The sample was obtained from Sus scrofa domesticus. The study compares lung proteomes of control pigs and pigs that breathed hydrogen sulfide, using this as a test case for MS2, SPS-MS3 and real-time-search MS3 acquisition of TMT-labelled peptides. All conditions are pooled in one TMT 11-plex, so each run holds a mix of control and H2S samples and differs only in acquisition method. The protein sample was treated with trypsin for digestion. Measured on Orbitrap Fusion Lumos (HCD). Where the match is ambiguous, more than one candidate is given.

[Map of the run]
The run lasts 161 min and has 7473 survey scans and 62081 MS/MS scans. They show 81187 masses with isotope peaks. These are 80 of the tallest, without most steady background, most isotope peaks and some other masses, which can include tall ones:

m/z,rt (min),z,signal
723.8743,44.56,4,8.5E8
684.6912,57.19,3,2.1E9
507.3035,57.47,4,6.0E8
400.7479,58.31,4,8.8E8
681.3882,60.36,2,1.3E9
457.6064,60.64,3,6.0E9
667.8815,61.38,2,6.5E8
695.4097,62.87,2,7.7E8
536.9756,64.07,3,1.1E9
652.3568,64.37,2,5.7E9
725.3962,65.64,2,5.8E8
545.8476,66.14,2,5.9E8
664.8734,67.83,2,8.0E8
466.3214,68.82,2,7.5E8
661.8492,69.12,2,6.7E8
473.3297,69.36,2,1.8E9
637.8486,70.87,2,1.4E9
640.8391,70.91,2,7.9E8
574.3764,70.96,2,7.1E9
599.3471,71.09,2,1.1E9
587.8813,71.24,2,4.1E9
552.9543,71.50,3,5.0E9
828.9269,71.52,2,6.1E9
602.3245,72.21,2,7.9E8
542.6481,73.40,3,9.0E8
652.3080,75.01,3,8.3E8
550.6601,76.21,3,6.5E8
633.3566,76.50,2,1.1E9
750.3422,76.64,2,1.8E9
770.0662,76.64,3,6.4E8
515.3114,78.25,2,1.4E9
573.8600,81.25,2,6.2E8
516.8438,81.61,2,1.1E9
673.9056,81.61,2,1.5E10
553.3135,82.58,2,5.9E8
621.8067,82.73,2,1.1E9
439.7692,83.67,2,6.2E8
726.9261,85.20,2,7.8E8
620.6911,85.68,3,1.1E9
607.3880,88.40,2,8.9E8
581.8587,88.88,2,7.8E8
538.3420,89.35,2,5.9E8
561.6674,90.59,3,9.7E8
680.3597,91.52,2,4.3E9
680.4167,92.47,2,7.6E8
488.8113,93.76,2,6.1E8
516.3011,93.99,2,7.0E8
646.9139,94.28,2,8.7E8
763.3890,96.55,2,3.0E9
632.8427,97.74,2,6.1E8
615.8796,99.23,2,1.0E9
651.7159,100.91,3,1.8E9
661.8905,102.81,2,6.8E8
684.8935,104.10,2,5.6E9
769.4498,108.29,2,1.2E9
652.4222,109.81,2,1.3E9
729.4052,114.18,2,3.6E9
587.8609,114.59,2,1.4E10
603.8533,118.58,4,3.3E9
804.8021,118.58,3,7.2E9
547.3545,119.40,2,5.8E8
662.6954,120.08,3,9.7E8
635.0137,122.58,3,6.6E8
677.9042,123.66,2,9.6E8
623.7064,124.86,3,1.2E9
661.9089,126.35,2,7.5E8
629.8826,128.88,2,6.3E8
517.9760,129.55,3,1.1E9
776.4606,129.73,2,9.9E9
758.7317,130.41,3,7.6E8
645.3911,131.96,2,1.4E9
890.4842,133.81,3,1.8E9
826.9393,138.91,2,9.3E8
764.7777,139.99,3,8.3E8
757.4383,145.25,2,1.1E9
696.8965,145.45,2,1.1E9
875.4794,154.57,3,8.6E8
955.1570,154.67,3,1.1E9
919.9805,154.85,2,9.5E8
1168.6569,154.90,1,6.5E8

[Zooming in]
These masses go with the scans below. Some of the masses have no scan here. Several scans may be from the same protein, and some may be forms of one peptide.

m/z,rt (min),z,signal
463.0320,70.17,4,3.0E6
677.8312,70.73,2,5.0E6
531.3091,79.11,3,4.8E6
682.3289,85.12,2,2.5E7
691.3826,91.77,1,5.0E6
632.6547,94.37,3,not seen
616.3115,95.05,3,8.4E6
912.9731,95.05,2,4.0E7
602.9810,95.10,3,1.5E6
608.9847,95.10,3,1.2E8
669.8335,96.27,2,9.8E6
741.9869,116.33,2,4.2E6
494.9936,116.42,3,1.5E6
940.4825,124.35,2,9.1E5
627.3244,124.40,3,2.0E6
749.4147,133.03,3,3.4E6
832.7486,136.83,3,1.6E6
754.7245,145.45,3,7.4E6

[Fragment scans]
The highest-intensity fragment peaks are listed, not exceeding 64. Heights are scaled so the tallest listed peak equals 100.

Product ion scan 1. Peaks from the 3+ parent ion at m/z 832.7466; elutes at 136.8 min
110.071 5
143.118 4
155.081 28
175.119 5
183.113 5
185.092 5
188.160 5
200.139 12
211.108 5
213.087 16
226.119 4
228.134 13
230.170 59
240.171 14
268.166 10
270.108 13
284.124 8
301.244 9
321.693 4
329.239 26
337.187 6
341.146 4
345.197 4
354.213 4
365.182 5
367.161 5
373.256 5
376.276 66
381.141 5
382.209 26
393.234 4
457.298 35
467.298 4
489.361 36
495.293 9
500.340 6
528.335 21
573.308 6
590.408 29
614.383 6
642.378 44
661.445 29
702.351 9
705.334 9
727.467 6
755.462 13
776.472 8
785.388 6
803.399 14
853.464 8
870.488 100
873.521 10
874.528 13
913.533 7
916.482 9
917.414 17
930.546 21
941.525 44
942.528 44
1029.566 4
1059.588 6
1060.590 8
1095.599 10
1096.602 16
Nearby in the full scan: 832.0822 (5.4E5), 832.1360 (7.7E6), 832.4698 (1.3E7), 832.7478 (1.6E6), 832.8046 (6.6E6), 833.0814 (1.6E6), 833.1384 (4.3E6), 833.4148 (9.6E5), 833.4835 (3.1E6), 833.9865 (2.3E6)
Peak identities: y(1) = 175.12; y(3) = 373.26; y(6) = 705.33; y(8) = 917.41; b(1) = 345.20; b(3) = 573.31; b(4) = 702.35; b(5) = 803.40; b(6) = 916.48; b(7) = 1029.57; b(5)-H2O = 785.39; immonium H = 110.07; whole tag = 230.17
Call: [TMT6plex]-DVEETLLQVAHDPDC[Carbamidomethyl]GDVVR (probable)
Probable co-eluting peptide: [TMT6plex]-VQANLDAPGINLEGPDATIK[TMT6plex], 3+, precursor 832.14. Ions: y(1) = 376.28; b(2) = 457.30; y(2) = 489.36; b(3) = 528.34; y(3) = 590.41; b(4) = 642.38; y(4) = 661.45; b(5) = 755.46; y(5) = 776.47; b(6) = 870.49; y(6) = 873.52; y(7) = 930.55; b(7) = 941.53; y(8) = 1059.59; b(9) = 1095.60

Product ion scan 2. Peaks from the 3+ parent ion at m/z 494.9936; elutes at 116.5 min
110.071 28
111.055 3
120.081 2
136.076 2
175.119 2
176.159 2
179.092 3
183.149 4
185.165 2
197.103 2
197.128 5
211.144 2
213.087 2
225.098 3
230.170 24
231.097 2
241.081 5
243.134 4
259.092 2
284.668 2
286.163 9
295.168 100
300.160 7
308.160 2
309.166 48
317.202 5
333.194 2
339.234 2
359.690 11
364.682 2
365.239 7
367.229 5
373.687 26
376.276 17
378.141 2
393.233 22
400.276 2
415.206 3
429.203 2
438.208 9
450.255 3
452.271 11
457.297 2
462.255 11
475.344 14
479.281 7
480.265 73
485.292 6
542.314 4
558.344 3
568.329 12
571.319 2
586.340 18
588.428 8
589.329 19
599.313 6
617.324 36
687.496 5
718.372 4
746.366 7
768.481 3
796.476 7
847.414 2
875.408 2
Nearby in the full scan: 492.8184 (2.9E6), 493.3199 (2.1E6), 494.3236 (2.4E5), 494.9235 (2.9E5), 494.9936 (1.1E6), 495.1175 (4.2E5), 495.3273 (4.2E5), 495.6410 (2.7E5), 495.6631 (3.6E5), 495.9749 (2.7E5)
Peak identities: y(1) = 376.28; y(2) = 475.34; y(3) = 588.43; y(4) = 687.50; b(1) = 317.20; b(3) = 485.29; b(4) = 586.34; b(6) = 796.48; b(4)-H2O = 568.33; a(3) = 457.30; a(4) = 558.34; a(6) = 768.48; whole tag = 230.17
Call: [TMT6plex]-SPATPIVLVK[TMT6plex] (probable)

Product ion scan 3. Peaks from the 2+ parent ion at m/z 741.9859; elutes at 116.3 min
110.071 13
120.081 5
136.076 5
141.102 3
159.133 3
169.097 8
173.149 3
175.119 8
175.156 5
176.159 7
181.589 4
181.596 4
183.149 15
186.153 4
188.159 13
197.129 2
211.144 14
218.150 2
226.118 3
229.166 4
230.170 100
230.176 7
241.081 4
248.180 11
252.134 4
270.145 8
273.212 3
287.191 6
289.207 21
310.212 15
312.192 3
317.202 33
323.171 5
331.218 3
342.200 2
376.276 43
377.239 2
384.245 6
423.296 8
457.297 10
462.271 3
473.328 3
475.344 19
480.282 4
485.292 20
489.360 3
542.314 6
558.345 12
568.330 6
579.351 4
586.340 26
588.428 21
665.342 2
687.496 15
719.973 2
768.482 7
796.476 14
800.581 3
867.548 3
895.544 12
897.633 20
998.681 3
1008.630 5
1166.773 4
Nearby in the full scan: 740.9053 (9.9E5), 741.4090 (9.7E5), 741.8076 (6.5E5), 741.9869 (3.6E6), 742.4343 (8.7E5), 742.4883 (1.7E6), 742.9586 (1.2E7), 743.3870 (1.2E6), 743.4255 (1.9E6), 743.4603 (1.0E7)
The same neutral mass as scan 2, in a different charge state and at about the same time. Recurring here: that scan's b(1), b(3), b(4), b(6), y(1), y(2), y(3) and y(4).
Peak identities: y(1) = 376.28; y(2) = 475.34; y(3) = 588.43; y(4) = 687.50; y(5) = 800.58; y(6) = 897.63; y(7) = 998.68; y(9) = 1166.77; b(1) = 317.20; b(3) = 485.29; b(4) = 586.34; b(6) = 796.48; b(7) = 895.54; b(8) = 1008.63; b(4)-H2O = 568.33; a(1) = 289.21; a(3) = 457.30; a(4) = 558.35; a(6) = 768.48; a(7) = 867.55; PA-CO internal = 141.10; PA internal = 169.10; PI-CO internal = 183.15; PI internal = 211.14; PAT-H2O internal = 252.13; PAT internal = 270.15; PIV internal = 310.21; TPI internal = 312.19; PIVL internal = 423.30; PATPI internal = 480.28; PATPIV internal = 579.35; whole tag = 230.17
Call: [TMT6plex]-SPATPIVLVK[TMT6plex] (secure)

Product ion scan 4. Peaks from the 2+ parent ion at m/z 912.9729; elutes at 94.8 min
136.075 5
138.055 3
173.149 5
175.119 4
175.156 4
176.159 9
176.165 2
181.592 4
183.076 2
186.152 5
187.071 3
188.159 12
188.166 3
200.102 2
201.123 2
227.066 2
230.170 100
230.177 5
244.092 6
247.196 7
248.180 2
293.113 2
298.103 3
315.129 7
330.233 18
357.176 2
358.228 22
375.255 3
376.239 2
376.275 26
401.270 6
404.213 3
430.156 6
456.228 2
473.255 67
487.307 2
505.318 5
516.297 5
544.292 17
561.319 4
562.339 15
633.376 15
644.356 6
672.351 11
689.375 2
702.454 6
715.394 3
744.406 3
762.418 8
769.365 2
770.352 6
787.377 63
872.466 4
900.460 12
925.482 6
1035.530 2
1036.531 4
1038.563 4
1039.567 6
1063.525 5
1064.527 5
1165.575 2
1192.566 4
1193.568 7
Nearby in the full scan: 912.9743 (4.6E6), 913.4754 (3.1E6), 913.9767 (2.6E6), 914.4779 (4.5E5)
Peak identities: y(1) = 376.28; y(2) = 505.32; y(3) = 562.34; y(4) = 633.38; y(5) = 762.42; y(6) = 925.48; y(7) = 1038.56; b(1) = 358.23; b(2) = 473.26; b(3) = 544.29; b(4) = 672.35; b(5) = 787.38; b(6) = 900.46; b(7) = 1063.53; b(8) = 1192.57; y(2)-H2O = 487.31; y(5)-H2O = 744.41; b(2)-NH3 = 456.23; b(5)-H2O = 769.37; b(5)-NH3 = 770.35; a(1) = 330.23; a(3) = 516.30; a(4) = 644.36; a(6) = 872.47; a(7) = 1035.53; DA internal = 187.07; AQ internal = 200.10; QD internal = 244.09; YE internal = 293.11; DAQ internal = 315.13; QDL internal = 357.18; DAQD internal = 430.16; immonium Y = 136.08; whole tag = 230.17; b(7) 13C = 1064.53
Call: [TMT6plex]-QDAQDLYEAGEK[TMT6plex] (secure)

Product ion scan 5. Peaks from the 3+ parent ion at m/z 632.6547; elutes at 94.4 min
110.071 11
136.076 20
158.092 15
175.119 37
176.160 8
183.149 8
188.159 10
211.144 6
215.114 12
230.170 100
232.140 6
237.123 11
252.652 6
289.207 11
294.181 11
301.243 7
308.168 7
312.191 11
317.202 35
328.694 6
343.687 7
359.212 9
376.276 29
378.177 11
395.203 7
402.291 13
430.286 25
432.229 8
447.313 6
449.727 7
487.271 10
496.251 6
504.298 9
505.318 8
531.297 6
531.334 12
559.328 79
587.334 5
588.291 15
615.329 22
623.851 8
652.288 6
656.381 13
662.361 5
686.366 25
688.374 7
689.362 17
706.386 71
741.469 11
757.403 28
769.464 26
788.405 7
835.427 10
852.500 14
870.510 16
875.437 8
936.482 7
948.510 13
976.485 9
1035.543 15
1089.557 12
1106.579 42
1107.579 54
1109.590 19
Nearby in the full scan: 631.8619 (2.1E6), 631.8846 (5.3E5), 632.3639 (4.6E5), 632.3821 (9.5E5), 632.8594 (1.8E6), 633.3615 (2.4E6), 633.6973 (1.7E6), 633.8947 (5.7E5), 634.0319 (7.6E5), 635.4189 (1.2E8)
Peak identities: y(1) = 175.12; y(5) = 652.29; b(1) = 359.21; b(2) = 487.27; b(3) = 615.33; b(4) = 686.37; b(5) = 757.40; y(1)-NH3 = 158.09; y(5)-CH4SO = 588.29; y(7)-CH4SO = 788.41; y(8)-CH4SO = 875.44; y(9)-CH4SO = 976.49; a(3) = 587.33; whole tag = 230.17
Call: [TMT6plex]-EQQAAVTSSIM[Oxidation]QAMR (favoured); or [TMT6plex]-EQQAAVTSSIMQAM[Oxidation]R (outside chance)
Probable co-eluting peptide: [TMT6plex]-SIEPLTYGR, 2+, precursor 632.86. Ions: y(2) = 232.14; y(3) = 395.20; b(2) = 430.29; y(4) = 496.25; b(3) = 559.33; b(4) = 656.38; y(6) = 706.39; b(5) = 769.46; y(7) = 835.43; b(6) = 870.51; y(8) = 948.51

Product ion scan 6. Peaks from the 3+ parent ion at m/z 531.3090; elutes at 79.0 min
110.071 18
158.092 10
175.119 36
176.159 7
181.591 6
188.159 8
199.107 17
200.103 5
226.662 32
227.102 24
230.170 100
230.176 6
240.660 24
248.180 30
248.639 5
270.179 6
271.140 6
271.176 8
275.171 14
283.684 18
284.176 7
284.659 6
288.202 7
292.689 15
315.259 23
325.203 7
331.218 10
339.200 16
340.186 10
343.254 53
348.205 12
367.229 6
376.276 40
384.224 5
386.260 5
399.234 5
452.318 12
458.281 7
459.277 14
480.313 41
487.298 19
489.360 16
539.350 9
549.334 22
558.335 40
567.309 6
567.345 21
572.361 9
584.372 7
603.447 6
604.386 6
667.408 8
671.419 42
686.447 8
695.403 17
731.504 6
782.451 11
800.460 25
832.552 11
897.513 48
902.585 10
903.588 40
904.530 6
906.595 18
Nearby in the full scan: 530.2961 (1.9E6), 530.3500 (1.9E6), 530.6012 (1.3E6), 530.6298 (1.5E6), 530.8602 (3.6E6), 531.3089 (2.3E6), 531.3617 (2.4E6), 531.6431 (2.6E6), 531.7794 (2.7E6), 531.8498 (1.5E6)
Peak identities: y(1) = 175.12; y(2) = 288.20; y(4) = 487.30; y(5) = 558.34; y(6) = 671.42; y(7) = 800.46; y(8) = 897.51; b(1) = 343.25; b(2) = 480.31; b(2)++ = 240.66; b(3) = 567.35; b(3)++ = 284.18; b(4) = 695.40; b(4)++ = 348.21; y(1)-NH3 = 158.09; y(2)-NH3 = 271.18; y(3)-NH3 = 399.23; y(7)-H2O = 782.45; b(3)-H2O = 549.33; b(3)-H2O++ = 275.17; b(4)-H2O++ = 339.20; a(1) = 315.26; a(2) = 452.32; a(3) = 539.35; a(4) = 667.41; PE-CO internal = 199.11; AQ internal = 200.10; PE internal = 227.10; AAQ internal = 271.14; PEL internal = 340.19; LAAQ internal = 384.22; immonium H = 110.07; whole tag = 230.17
Call: [TMT6plex]-LHSQPELAAQLR (secure)

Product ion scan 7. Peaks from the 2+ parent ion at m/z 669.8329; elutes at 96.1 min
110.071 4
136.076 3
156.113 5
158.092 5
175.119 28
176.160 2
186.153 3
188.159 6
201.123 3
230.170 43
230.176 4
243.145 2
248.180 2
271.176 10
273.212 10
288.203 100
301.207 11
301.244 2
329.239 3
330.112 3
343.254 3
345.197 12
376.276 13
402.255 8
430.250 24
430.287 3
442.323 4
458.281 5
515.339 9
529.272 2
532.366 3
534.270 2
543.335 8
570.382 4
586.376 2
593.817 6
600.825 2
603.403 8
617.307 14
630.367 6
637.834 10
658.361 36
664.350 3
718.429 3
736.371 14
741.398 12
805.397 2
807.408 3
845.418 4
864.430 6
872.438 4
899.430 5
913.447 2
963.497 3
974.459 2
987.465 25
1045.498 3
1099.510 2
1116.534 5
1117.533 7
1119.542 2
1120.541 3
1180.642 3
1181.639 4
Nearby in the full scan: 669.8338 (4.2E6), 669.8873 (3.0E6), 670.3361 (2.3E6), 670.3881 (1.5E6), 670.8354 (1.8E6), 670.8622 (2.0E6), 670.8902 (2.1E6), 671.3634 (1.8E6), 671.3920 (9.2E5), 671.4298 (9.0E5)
Peak identities: y(1) = 175.12; y(2) = 288.20; y(4) = 534.27; b(1) = 301.21; b(2) = 430.25; b(3) = 543.34; b(4) = 658.36; b(5) = 805.40; y(1)-NH3 = 158.09; y(2)-NH3 = 271.18; y(5)-CH4SO = 617.31; y(7)-CH4SO = 845.42; y(8)-CH4SO = 974.46; b(5)-CH4SO = 741.40; b(6)-CH4SO = 872.44; b(7)-CH4SO = 987.47; a(1) = 273.21; a(2) = 402.26; a(3) = 515.34; a(4) = 630.37; p-CH4SO++ = 637.83; whole tag = 230.17
Call: [TMT6plex]-AEIDM[Oxidation]MDIR (secure)
Probable co-eluting peptide: [TMT6plex]-DLYDAGVK[TMT6plex], 2+, precursor 669.89. Ions: y(1) = 376.28; b(2) = 458.28; y(3) = 532.37; y(4) = 603.40; y(5) = 718.43; b(4) = 736.37; b(5) = 807.41; b(6) = 864.43; b(7) = 963.50

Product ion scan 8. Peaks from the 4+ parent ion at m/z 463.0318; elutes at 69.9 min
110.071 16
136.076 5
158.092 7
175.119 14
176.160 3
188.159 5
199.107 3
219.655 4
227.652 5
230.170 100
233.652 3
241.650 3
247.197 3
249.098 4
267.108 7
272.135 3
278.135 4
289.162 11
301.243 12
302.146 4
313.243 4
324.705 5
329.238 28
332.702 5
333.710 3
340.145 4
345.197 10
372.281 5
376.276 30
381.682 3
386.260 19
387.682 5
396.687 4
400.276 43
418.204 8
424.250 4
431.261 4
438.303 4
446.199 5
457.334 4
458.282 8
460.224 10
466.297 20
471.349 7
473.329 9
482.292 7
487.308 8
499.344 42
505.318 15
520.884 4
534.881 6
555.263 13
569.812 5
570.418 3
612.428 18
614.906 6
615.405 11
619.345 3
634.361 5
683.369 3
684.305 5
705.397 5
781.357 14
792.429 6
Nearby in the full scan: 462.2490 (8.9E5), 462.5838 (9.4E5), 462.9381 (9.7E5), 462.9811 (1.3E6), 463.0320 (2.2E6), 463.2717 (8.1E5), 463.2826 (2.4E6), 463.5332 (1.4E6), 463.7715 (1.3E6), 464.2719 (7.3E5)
Peak identities: y(1) = 175.12; y(2) = 289.16; y(3) = 418.20; y(4) = 555.26; y(4)++ = 278.14; y(5) = 684.31; y(6) = 781.36; y(7)++ = 569.81; y(8)++ = 619.35; b(1) = 329.24; b(2) = 400.28; b(3) = 499.34; b(4) = 612.43; b(6)++ = 534.88; y(1)-NH3 = 158.09; y(2)-NH3 = 272.14; a(1) = 301.24; a(2) = 372.28; a(3) = 471.35; EH-H2O internal = 249.10; EH internal = 267.11; VK[TMT6plex] internal = 457.33; LVK[TMT6plex] internal = 570.42; immonium H = 110.07; whole tag = 230.17
Call: [TMT6plex]-VAVLVK[TMT6plex]PEHENR (secure)

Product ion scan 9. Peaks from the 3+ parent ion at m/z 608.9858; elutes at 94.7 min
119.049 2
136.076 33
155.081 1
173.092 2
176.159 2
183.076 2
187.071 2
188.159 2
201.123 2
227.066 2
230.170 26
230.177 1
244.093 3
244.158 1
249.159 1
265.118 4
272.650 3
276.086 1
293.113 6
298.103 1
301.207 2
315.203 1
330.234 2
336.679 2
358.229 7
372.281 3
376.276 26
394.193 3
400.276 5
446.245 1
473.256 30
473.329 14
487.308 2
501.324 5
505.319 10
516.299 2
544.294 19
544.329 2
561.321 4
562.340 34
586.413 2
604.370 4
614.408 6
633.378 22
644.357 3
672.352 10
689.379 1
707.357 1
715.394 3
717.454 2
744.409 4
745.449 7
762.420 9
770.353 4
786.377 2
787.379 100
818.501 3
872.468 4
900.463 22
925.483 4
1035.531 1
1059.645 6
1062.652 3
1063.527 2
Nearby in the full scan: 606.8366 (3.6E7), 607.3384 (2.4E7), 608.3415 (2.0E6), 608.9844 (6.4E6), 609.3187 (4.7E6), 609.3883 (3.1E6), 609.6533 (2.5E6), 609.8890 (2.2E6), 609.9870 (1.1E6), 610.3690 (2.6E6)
Same neutral mass as scan 4, at another charge and at about the same time. Recurring here: that scan's b(6), b(7), y(1), y(2), y(3), y(4), y(5) and y(6).
Peak identities: y(1) = 376.28; y(2) = 505.32; y(3) = 562.34; y(4) = 633.38; y(5) = 762.42; y(6) = 925.48; b(1) = 358.23; b(2) = 473.26; b(3) = 544.29; b(4) = 672.35; b(5) = 787.38; b(6) = 900.46; b(7) = 1063.53; y(2)-H2O = 487.31; y(2)-H2O++ = 244.16; y(3)-H2O = 544.33; y(5)-H2O = 744.41; b(5)-NH3 = 770.35; a(1) = 330.23; a(3) = 516.30; a(4) = 644.36; a(6) = 872.47; a(7) = 1035.53; DA internal = 187.07; QD internal = 244.09; YE-CO internal = 265.12; YE internal = 293.11; immonium Y = 136.08; whole tag = 230.17
Call: [TMT6plex]-QDAQDLYEAGEK[TMT6plex] (secure)

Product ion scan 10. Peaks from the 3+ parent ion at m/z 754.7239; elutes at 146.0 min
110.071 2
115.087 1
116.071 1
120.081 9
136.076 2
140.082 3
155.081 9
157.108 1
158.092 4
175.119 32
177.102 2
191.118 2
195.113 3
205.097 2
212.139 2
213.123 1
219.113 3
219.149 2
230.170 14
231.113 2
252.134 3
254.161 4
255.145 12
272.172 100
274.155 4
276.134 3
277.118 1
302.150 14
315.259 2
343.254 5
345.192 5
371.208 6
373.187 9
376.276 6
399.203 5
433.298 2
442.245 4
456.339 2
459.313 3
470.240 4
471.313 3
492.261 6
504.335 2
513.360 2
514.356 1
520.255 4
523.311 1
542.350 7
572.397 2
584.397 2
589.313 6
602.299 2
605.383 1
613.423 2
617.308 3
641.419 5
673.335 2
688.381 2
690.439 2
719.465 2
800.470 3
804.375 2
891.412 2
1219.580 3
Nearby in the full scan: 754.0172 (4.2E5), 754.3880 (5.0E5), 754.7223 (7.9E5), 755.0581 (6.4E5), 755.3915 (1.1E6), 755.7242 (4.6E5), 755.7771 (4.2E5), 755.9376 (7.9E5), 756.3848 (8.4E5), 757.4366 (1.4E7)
Peak identities: y(1) = 376.28; y(2) = 523.31; b(1) = 343.25; b(2) = 456.34; b(3) = 513.36; b(4) = 584.40; b(6) = 800.47; b(10) = 1219.58; y(2)-CH4SO = 459.31; y(3)-CH4SO = 572.40; y(4)-CH4SO = 719.47; a(1) = 315.26; immonium F = 120.08; whole tag = 230.17
Call: [TMT6plex]-IIGATDSC[Carbamidomethyl]GDLM[Oxidation]FLM[Oxidation]K[TMT6plex] (probable)

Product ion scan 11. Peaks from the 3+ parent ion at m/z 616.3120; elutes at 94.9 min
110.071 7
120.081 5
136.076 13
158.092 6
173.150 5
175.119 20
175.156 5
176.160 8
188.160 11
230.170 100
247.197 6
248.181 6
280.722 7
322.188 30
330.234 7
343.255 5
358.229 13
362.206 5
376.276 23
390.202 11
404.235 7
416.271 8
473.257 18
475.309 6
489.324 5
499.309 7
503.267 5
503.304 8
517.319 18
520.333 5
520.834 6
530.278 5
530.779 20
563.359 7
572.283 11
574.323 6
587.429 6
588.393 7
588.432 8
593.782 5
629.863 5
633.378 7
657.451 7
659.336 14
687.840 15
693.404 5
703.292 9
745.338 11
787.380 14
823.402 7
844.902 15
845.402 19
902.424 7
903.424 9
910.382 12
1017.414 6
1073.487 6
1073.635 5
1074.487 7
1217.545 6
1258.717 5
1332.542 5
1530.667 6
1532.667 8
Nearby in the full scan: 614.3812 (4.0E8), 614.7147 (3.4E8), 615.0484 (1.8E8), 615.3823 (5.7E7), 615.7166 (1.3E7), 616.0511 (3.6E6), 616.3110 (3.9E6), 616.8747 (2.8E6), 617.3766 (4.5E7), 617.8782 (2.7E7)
Peak identities: y(1) = 376.28; y(4) = 633.38; y(7)++ = 530.78; y(10)++ = 687.84; b(1) = 358.23; b(2) = 473.26; b(5) = 787.38; a(1) = 330.23; immonium Y = 136.08; whole tag = 230.17
Call: [TMT6plex]-QDAQDLYEAGEK[TMT6plex] and a sodium ion in place of a proton (+21.982 Da), position not fixed by the fragments (uncertain)

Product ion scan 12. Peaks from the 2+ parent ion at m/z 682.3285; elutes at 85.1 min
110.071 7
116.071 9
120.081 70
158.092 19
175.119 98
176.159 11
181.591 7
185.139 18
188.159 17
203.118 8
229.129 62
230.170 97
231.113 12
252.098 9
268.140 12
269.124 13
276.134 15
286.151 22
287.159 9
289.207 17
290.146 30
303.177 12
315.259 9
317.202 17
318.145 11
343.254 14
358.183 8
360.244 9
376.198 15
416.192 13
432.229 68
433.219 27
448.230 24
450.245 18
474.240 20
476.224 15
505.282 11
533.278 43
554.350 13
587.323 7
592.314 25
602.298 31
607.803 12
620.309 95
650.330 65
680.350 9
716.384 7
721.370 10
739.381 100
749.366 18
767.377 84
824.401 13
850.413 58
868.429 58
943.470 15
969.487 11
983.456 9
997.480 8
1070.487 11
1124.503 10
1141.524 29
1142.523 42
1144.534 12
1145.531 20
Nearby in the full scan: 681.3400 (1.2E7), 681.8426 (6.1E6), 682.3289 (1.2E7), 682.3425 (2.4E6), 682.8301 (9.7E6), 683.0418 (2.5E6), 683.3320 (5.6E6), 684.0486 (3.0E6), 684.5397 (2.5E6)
Peak identities: y(1) = 175.12; y(2) = 303.18; y(3) = 450.25; y(6)++ = 416.19; b(1) = 317.20; b(2) = 432.23; b(3) = 533.28; b(4) = 620.31; b(5) = 767.38; y(1)-NH3 = 158.09; y(2)-NH3 = 286.15; y(3)-NH3 = 433.22; y(5)-CH4SO = 680.35; y(7)-CH4SO = 868.43; y(8)-CH4SO = 983.46; b(4)-H2O = 602.30; b(5)-H2O = 749.37; b(6)-CH4SO = 850.41; b(7)-CH4SO = 997.48; a(1) = 289.21; a(3) = 505.28; a(4) = 592.31; a(5) = 739.38; p-CH4SO++ = 650.33; immonium F = 120.08; whole tag = 230.17
Call: [TMT6plex]-SDTSFM[Oxidation]FQR (secure)

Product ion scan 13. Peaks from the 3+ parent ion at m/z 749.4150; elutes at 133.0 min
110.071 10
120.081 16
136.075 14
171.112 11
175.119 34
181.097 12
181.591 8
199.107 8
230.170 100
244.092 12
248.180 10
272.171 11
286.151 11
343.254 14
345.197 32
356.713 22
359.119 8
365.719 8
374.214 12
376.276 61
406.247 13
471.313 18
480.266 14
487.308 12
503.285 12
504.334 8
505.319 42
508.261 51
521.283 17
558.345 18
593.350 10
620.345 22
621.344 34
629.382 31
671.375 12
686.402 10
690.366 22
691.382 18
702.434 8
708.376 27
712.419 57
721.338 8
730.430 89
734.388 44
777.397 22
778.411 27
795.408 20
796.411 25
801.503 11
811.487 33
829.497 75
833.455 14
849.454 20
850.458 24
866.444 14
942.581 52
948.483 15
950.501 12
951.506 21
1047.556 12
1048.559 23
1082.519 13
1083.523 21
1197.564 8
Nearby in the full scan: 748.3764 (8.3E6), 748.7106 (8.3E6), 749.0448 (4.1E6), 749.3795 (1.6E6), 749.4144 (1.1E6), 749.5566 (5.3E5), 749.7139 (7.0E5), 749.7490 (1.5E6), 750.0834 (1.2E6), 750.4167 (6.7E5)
Peak identities: y(1) = 376.28; y(2) = 505.32; y(3) = 620.35; y(4) = 734.39; y(5) = 833.46; y(6) = 948.48; b(1) = 343.25; b(2) = 471.31; b(3) = 558.35; b(4) = 629.38; b(5) = 730.43; b(6) = 829.50; b(7) = 942.58; y(2)-H2O = 487.31; b(5)-H2O = 712.42; b(6)-H2O = 811.49; a(5) = 702.43; a(6) = 801.50; NE internal = 244.09; NED internal = 359.12; whole tag = 230.17
Call: [TMT6plex]-IQSATVLLNEDVNDEK[TMT6plex] (secure)
Probable co-eluting peptide: [TMT6plex]-DYLSSATDNPTASGLFAQR, 3+, precursor 748.38. Ions: y(1) = 175.12; y(3) = 374.21; b(2) = 508.26; y(4) = 521.28; b(3) = 621.34; b(4) = 708.38; b(5) = 795.41; y(8) = 849.45; b(6) = 866.44; y(9) = 950.50; y(10) = 1047.56; b(8) = 1082.52

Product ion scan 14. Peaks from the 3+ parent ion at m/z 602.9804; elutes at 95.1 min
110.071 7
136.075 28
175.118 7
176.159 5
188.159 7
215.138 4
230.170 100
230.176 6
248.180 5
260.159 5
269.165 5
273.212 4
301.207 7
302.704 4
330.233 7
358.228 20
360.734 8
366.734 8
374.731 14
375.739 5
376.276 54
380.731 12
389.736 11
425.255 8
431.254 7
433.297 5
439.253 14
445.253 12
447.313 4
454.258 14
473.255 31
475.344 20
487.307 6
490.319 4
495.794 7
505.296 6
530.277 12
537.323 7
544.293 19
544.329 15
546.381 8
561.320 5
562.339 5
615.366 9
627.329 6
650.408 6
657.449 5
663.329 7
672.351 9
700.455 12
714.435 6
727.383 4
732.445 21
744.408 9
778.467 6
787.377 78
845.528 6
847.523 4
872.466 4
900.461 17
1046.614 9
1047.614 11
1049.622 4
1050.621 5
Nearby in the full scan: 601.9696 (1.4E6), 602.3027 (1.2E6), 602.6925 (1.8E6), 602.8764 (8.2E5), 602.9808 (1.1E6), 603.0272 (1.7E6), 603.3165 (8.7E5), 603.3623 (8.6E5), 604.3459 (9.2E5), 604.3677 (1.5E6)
Against scan 4, the neutral mass is about 18.01 Da lighter. Recurring here: that scan's b(1), b(2), b(3), b(4), b(5), b(6) and y(1). Shifted by that mass: scan 4's y(2) to 487.31, y(3) to 544.33, y(4) to 615.37, y(5) to 744.41.
Peak identities: y(1) = 376.28; y(2) = 487.31; y(3) = 544.33; y(4) = 615.37; y(5) = 744.41; b(1) = 358.23; b(2) = 473.26; b(3) = 544.29; b(4) = 672.35; b(5) = 787.38; b(6) = 900.46; y(5)-NH3 = 727.38; a(1) = 330.23; a(6) = 872.47; immonium Y = 136.08; whole tag = 230.17
Call: [TMT6plex]-QDAQDLYEAGE[Dehydrated]K[TMT6plex] (probable)

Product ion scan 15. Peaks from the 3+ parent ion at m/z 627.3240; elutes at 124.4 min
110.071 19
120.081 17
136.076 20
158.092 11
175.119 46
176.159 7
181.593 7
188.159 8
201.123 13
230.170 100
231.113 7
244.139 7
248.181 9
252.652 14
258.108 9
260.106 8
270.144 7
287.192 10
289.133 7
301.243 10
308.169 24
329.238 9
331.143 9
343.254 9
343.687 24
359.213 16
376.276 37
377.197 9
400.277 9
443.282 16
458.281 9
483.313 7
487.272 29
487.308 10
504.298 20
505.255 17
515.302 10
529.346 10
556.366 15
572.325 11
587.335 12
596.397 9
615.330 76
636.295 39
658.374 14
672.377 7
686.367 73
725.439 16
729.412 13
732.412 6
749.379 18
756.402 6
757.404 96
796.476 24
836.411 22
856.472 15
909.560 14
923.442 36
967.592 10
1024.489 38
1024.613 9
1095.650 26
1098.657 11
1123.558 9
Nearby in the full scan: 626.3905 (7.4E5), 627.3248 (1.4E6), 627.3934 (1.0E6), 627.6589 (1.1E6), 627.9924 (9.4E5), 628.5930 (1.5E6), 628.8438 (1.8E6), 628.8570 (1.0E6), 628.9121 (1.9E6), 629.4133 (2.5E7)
Peak identities: y(1) = 175.12; y(3) = 377.20; y(4) = 505.26; y(5) = 636.30; y(6) = 749.38; y(7) = 836.41; y(8) = 923.44; y(9) = 1024.49; y(10) = 1123.56; b(1) = 359.21; b(2) = 487.27; b(3) = 615.33; b(4) = 686.37; b(5) = 757.40; b(6) = 856.47; y(1)-NH3 = 158.09; y(2)-NH3 = 289.13; a(3) = 587.34; a(4) = 658.37; a(5) = 729.41; VT internal = 201.12; MQ internal = 260.11; MQA internal = 331.14; whole tag = 230.17
Call: [TMT6plex]-EQQAAVTSSIMQAMR (secure)

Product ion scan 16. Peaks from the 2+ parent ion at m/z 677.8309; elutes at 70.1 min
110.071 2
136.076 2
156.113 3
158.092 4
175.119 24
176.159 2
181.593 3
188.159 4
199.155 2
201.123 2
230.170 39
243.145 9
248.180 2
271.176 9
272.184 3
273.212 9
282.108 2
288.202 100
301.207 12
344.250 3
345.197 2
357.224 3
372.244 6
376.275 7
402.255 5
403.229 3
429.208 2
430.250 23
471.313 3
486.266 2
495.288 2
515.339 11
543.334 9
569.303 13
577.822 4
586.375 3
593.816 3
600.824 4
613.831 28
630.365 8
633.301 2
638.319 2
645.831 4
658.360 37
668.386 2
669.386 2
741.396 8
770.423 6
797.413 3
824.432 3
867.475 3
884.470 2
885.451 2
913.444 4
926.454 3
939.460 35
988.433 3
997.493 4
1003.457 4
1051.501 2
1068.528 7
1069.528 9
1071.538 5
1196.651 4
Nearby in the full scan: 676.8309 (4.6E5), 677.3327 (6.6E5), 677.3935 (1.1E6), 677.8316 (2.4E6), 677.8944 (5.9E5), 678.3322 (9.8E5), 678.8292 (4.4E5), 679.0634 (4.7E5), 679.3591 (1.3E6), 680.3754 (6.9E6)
Compared with scan 7, this peptide measures about 16.00 Da heavier. Recurring here: that scan's b(1), b(2), b(3), b(4), y(1) and y(2).
Peak identities: y(1) = 175.12; y(2) = 288.20; y(3) = 403.23; b(1) = 301.21; b(2) = 430.25; b(3) = 543.33; b(4) = 658.36; y(1)-NH3 = 158.09; y(2)-NH3 = 271.18; y(4)-CH4SO = 486.27; y(5)-CH4SO = 633.30; b(5)-CH4SO = 741.40; b(7)-CH4SO = 1003.46; a(1) = 273.21; a(2) = 402.26; a(3) = 515.34; a(4) = 630.37; p-CH4SO++ = 645.83; whole tag = 230.17
Call: [TMT6plex]-AEIDM[Oxidation]M[Oxidation]DIR (secure)

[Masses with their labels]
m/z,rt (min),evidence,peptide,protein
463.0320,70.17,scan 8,[TMT6plex]-VAVLVK[TMT6plex]PEHENR,INPPL1
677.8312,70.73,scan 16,[TMT6plex]-AEIDM[Oxidation]M[Oxidation]DIR,ANXA4
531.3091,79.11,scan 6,[TMT6plex]-LHSQPELAAQLR,HP domain-containing protein (A0A8D1QBQ8)
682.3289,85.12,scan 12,[TMT6plex]-SDTSFM[Oxidation]FQR,ANXA4
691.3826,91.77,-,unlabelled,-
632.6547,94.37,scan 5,[TMT6plex]-EQQAAVTSSIM[Oxidation]QAMR (site uncertain),EDC4
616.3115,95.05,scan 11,"[TMT6plex]-QDAQDLYEAGEK[TMT6plex] and a sodium ion in place of a proton (+21.982 Da), position not fixed by the fragments (only a guess)","ANXA4, if the peptide is right"
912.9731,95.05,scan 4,[TMT6plex]-QDAQDLYEAGEK[TMT6plex],ANXA4
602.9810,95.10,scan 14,[TMT6plex]-QDAQDLYEAGE[Dehydrated]K[TMT6plex],ANXA4
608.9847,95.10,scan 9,[TMT6plex]-QDAQDLYEAGEK[TMT6plex],ANXA4
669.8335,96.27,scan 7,[TMT6plex]-AEIDM[Oxidation]MDIR,ANXA4
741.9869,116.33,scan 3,[TMT6plex]-SPATPIVLVK[TMT6plex],HP domain-containing protein (A0A8D1QBQ8)
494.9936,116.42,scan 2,[TMT6plex]-SPATPIVLVK[TMT6plex],HP domain-containing protein (A0A8D1QBQ8)
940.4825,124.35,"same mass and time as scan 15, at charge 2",[TMT6plex]-EQQAAVTSSIMQAMR,EDC4
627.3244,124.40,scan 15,[TMT6plex]-EQQAAVTSSIMQAMR,EDC4
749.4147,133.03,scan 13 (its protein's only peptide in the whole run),[TMT6plex]-IQSATVLLNEDVNDEK[TMT6plex],FBXO22 (rests on one peptide)
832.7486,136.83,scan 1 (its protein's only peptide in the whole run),[TMT6plex]-DVEETLLQVAHDPDC[Carbamidomethyl]GDVVR,TAMM41 (rests on one peptide)
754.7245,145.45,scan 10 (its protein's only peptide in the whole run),[TMT6plex]-IIGATDSC[Carbamidomethyl]GDLM[Oxidation]FLM[Oxidation]K[TMT6plex],CBX5 (rests on one peptide)

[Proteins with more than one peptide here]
- Scans 2, 3 and 6: 2 peptides of HP domain-containing protein (A0A8D1QBQ8). These scans cover residues 416-427 and 725-734 of its 902 residues.
- Scans 4, 7, 9, 12, 14 and 16: 3 peptides of Annexin A4 (ANXA4, P08132). These scans cover residues 142-150, 173-184 and 276-284 of its 319 residues. Scan 11 may belong here too.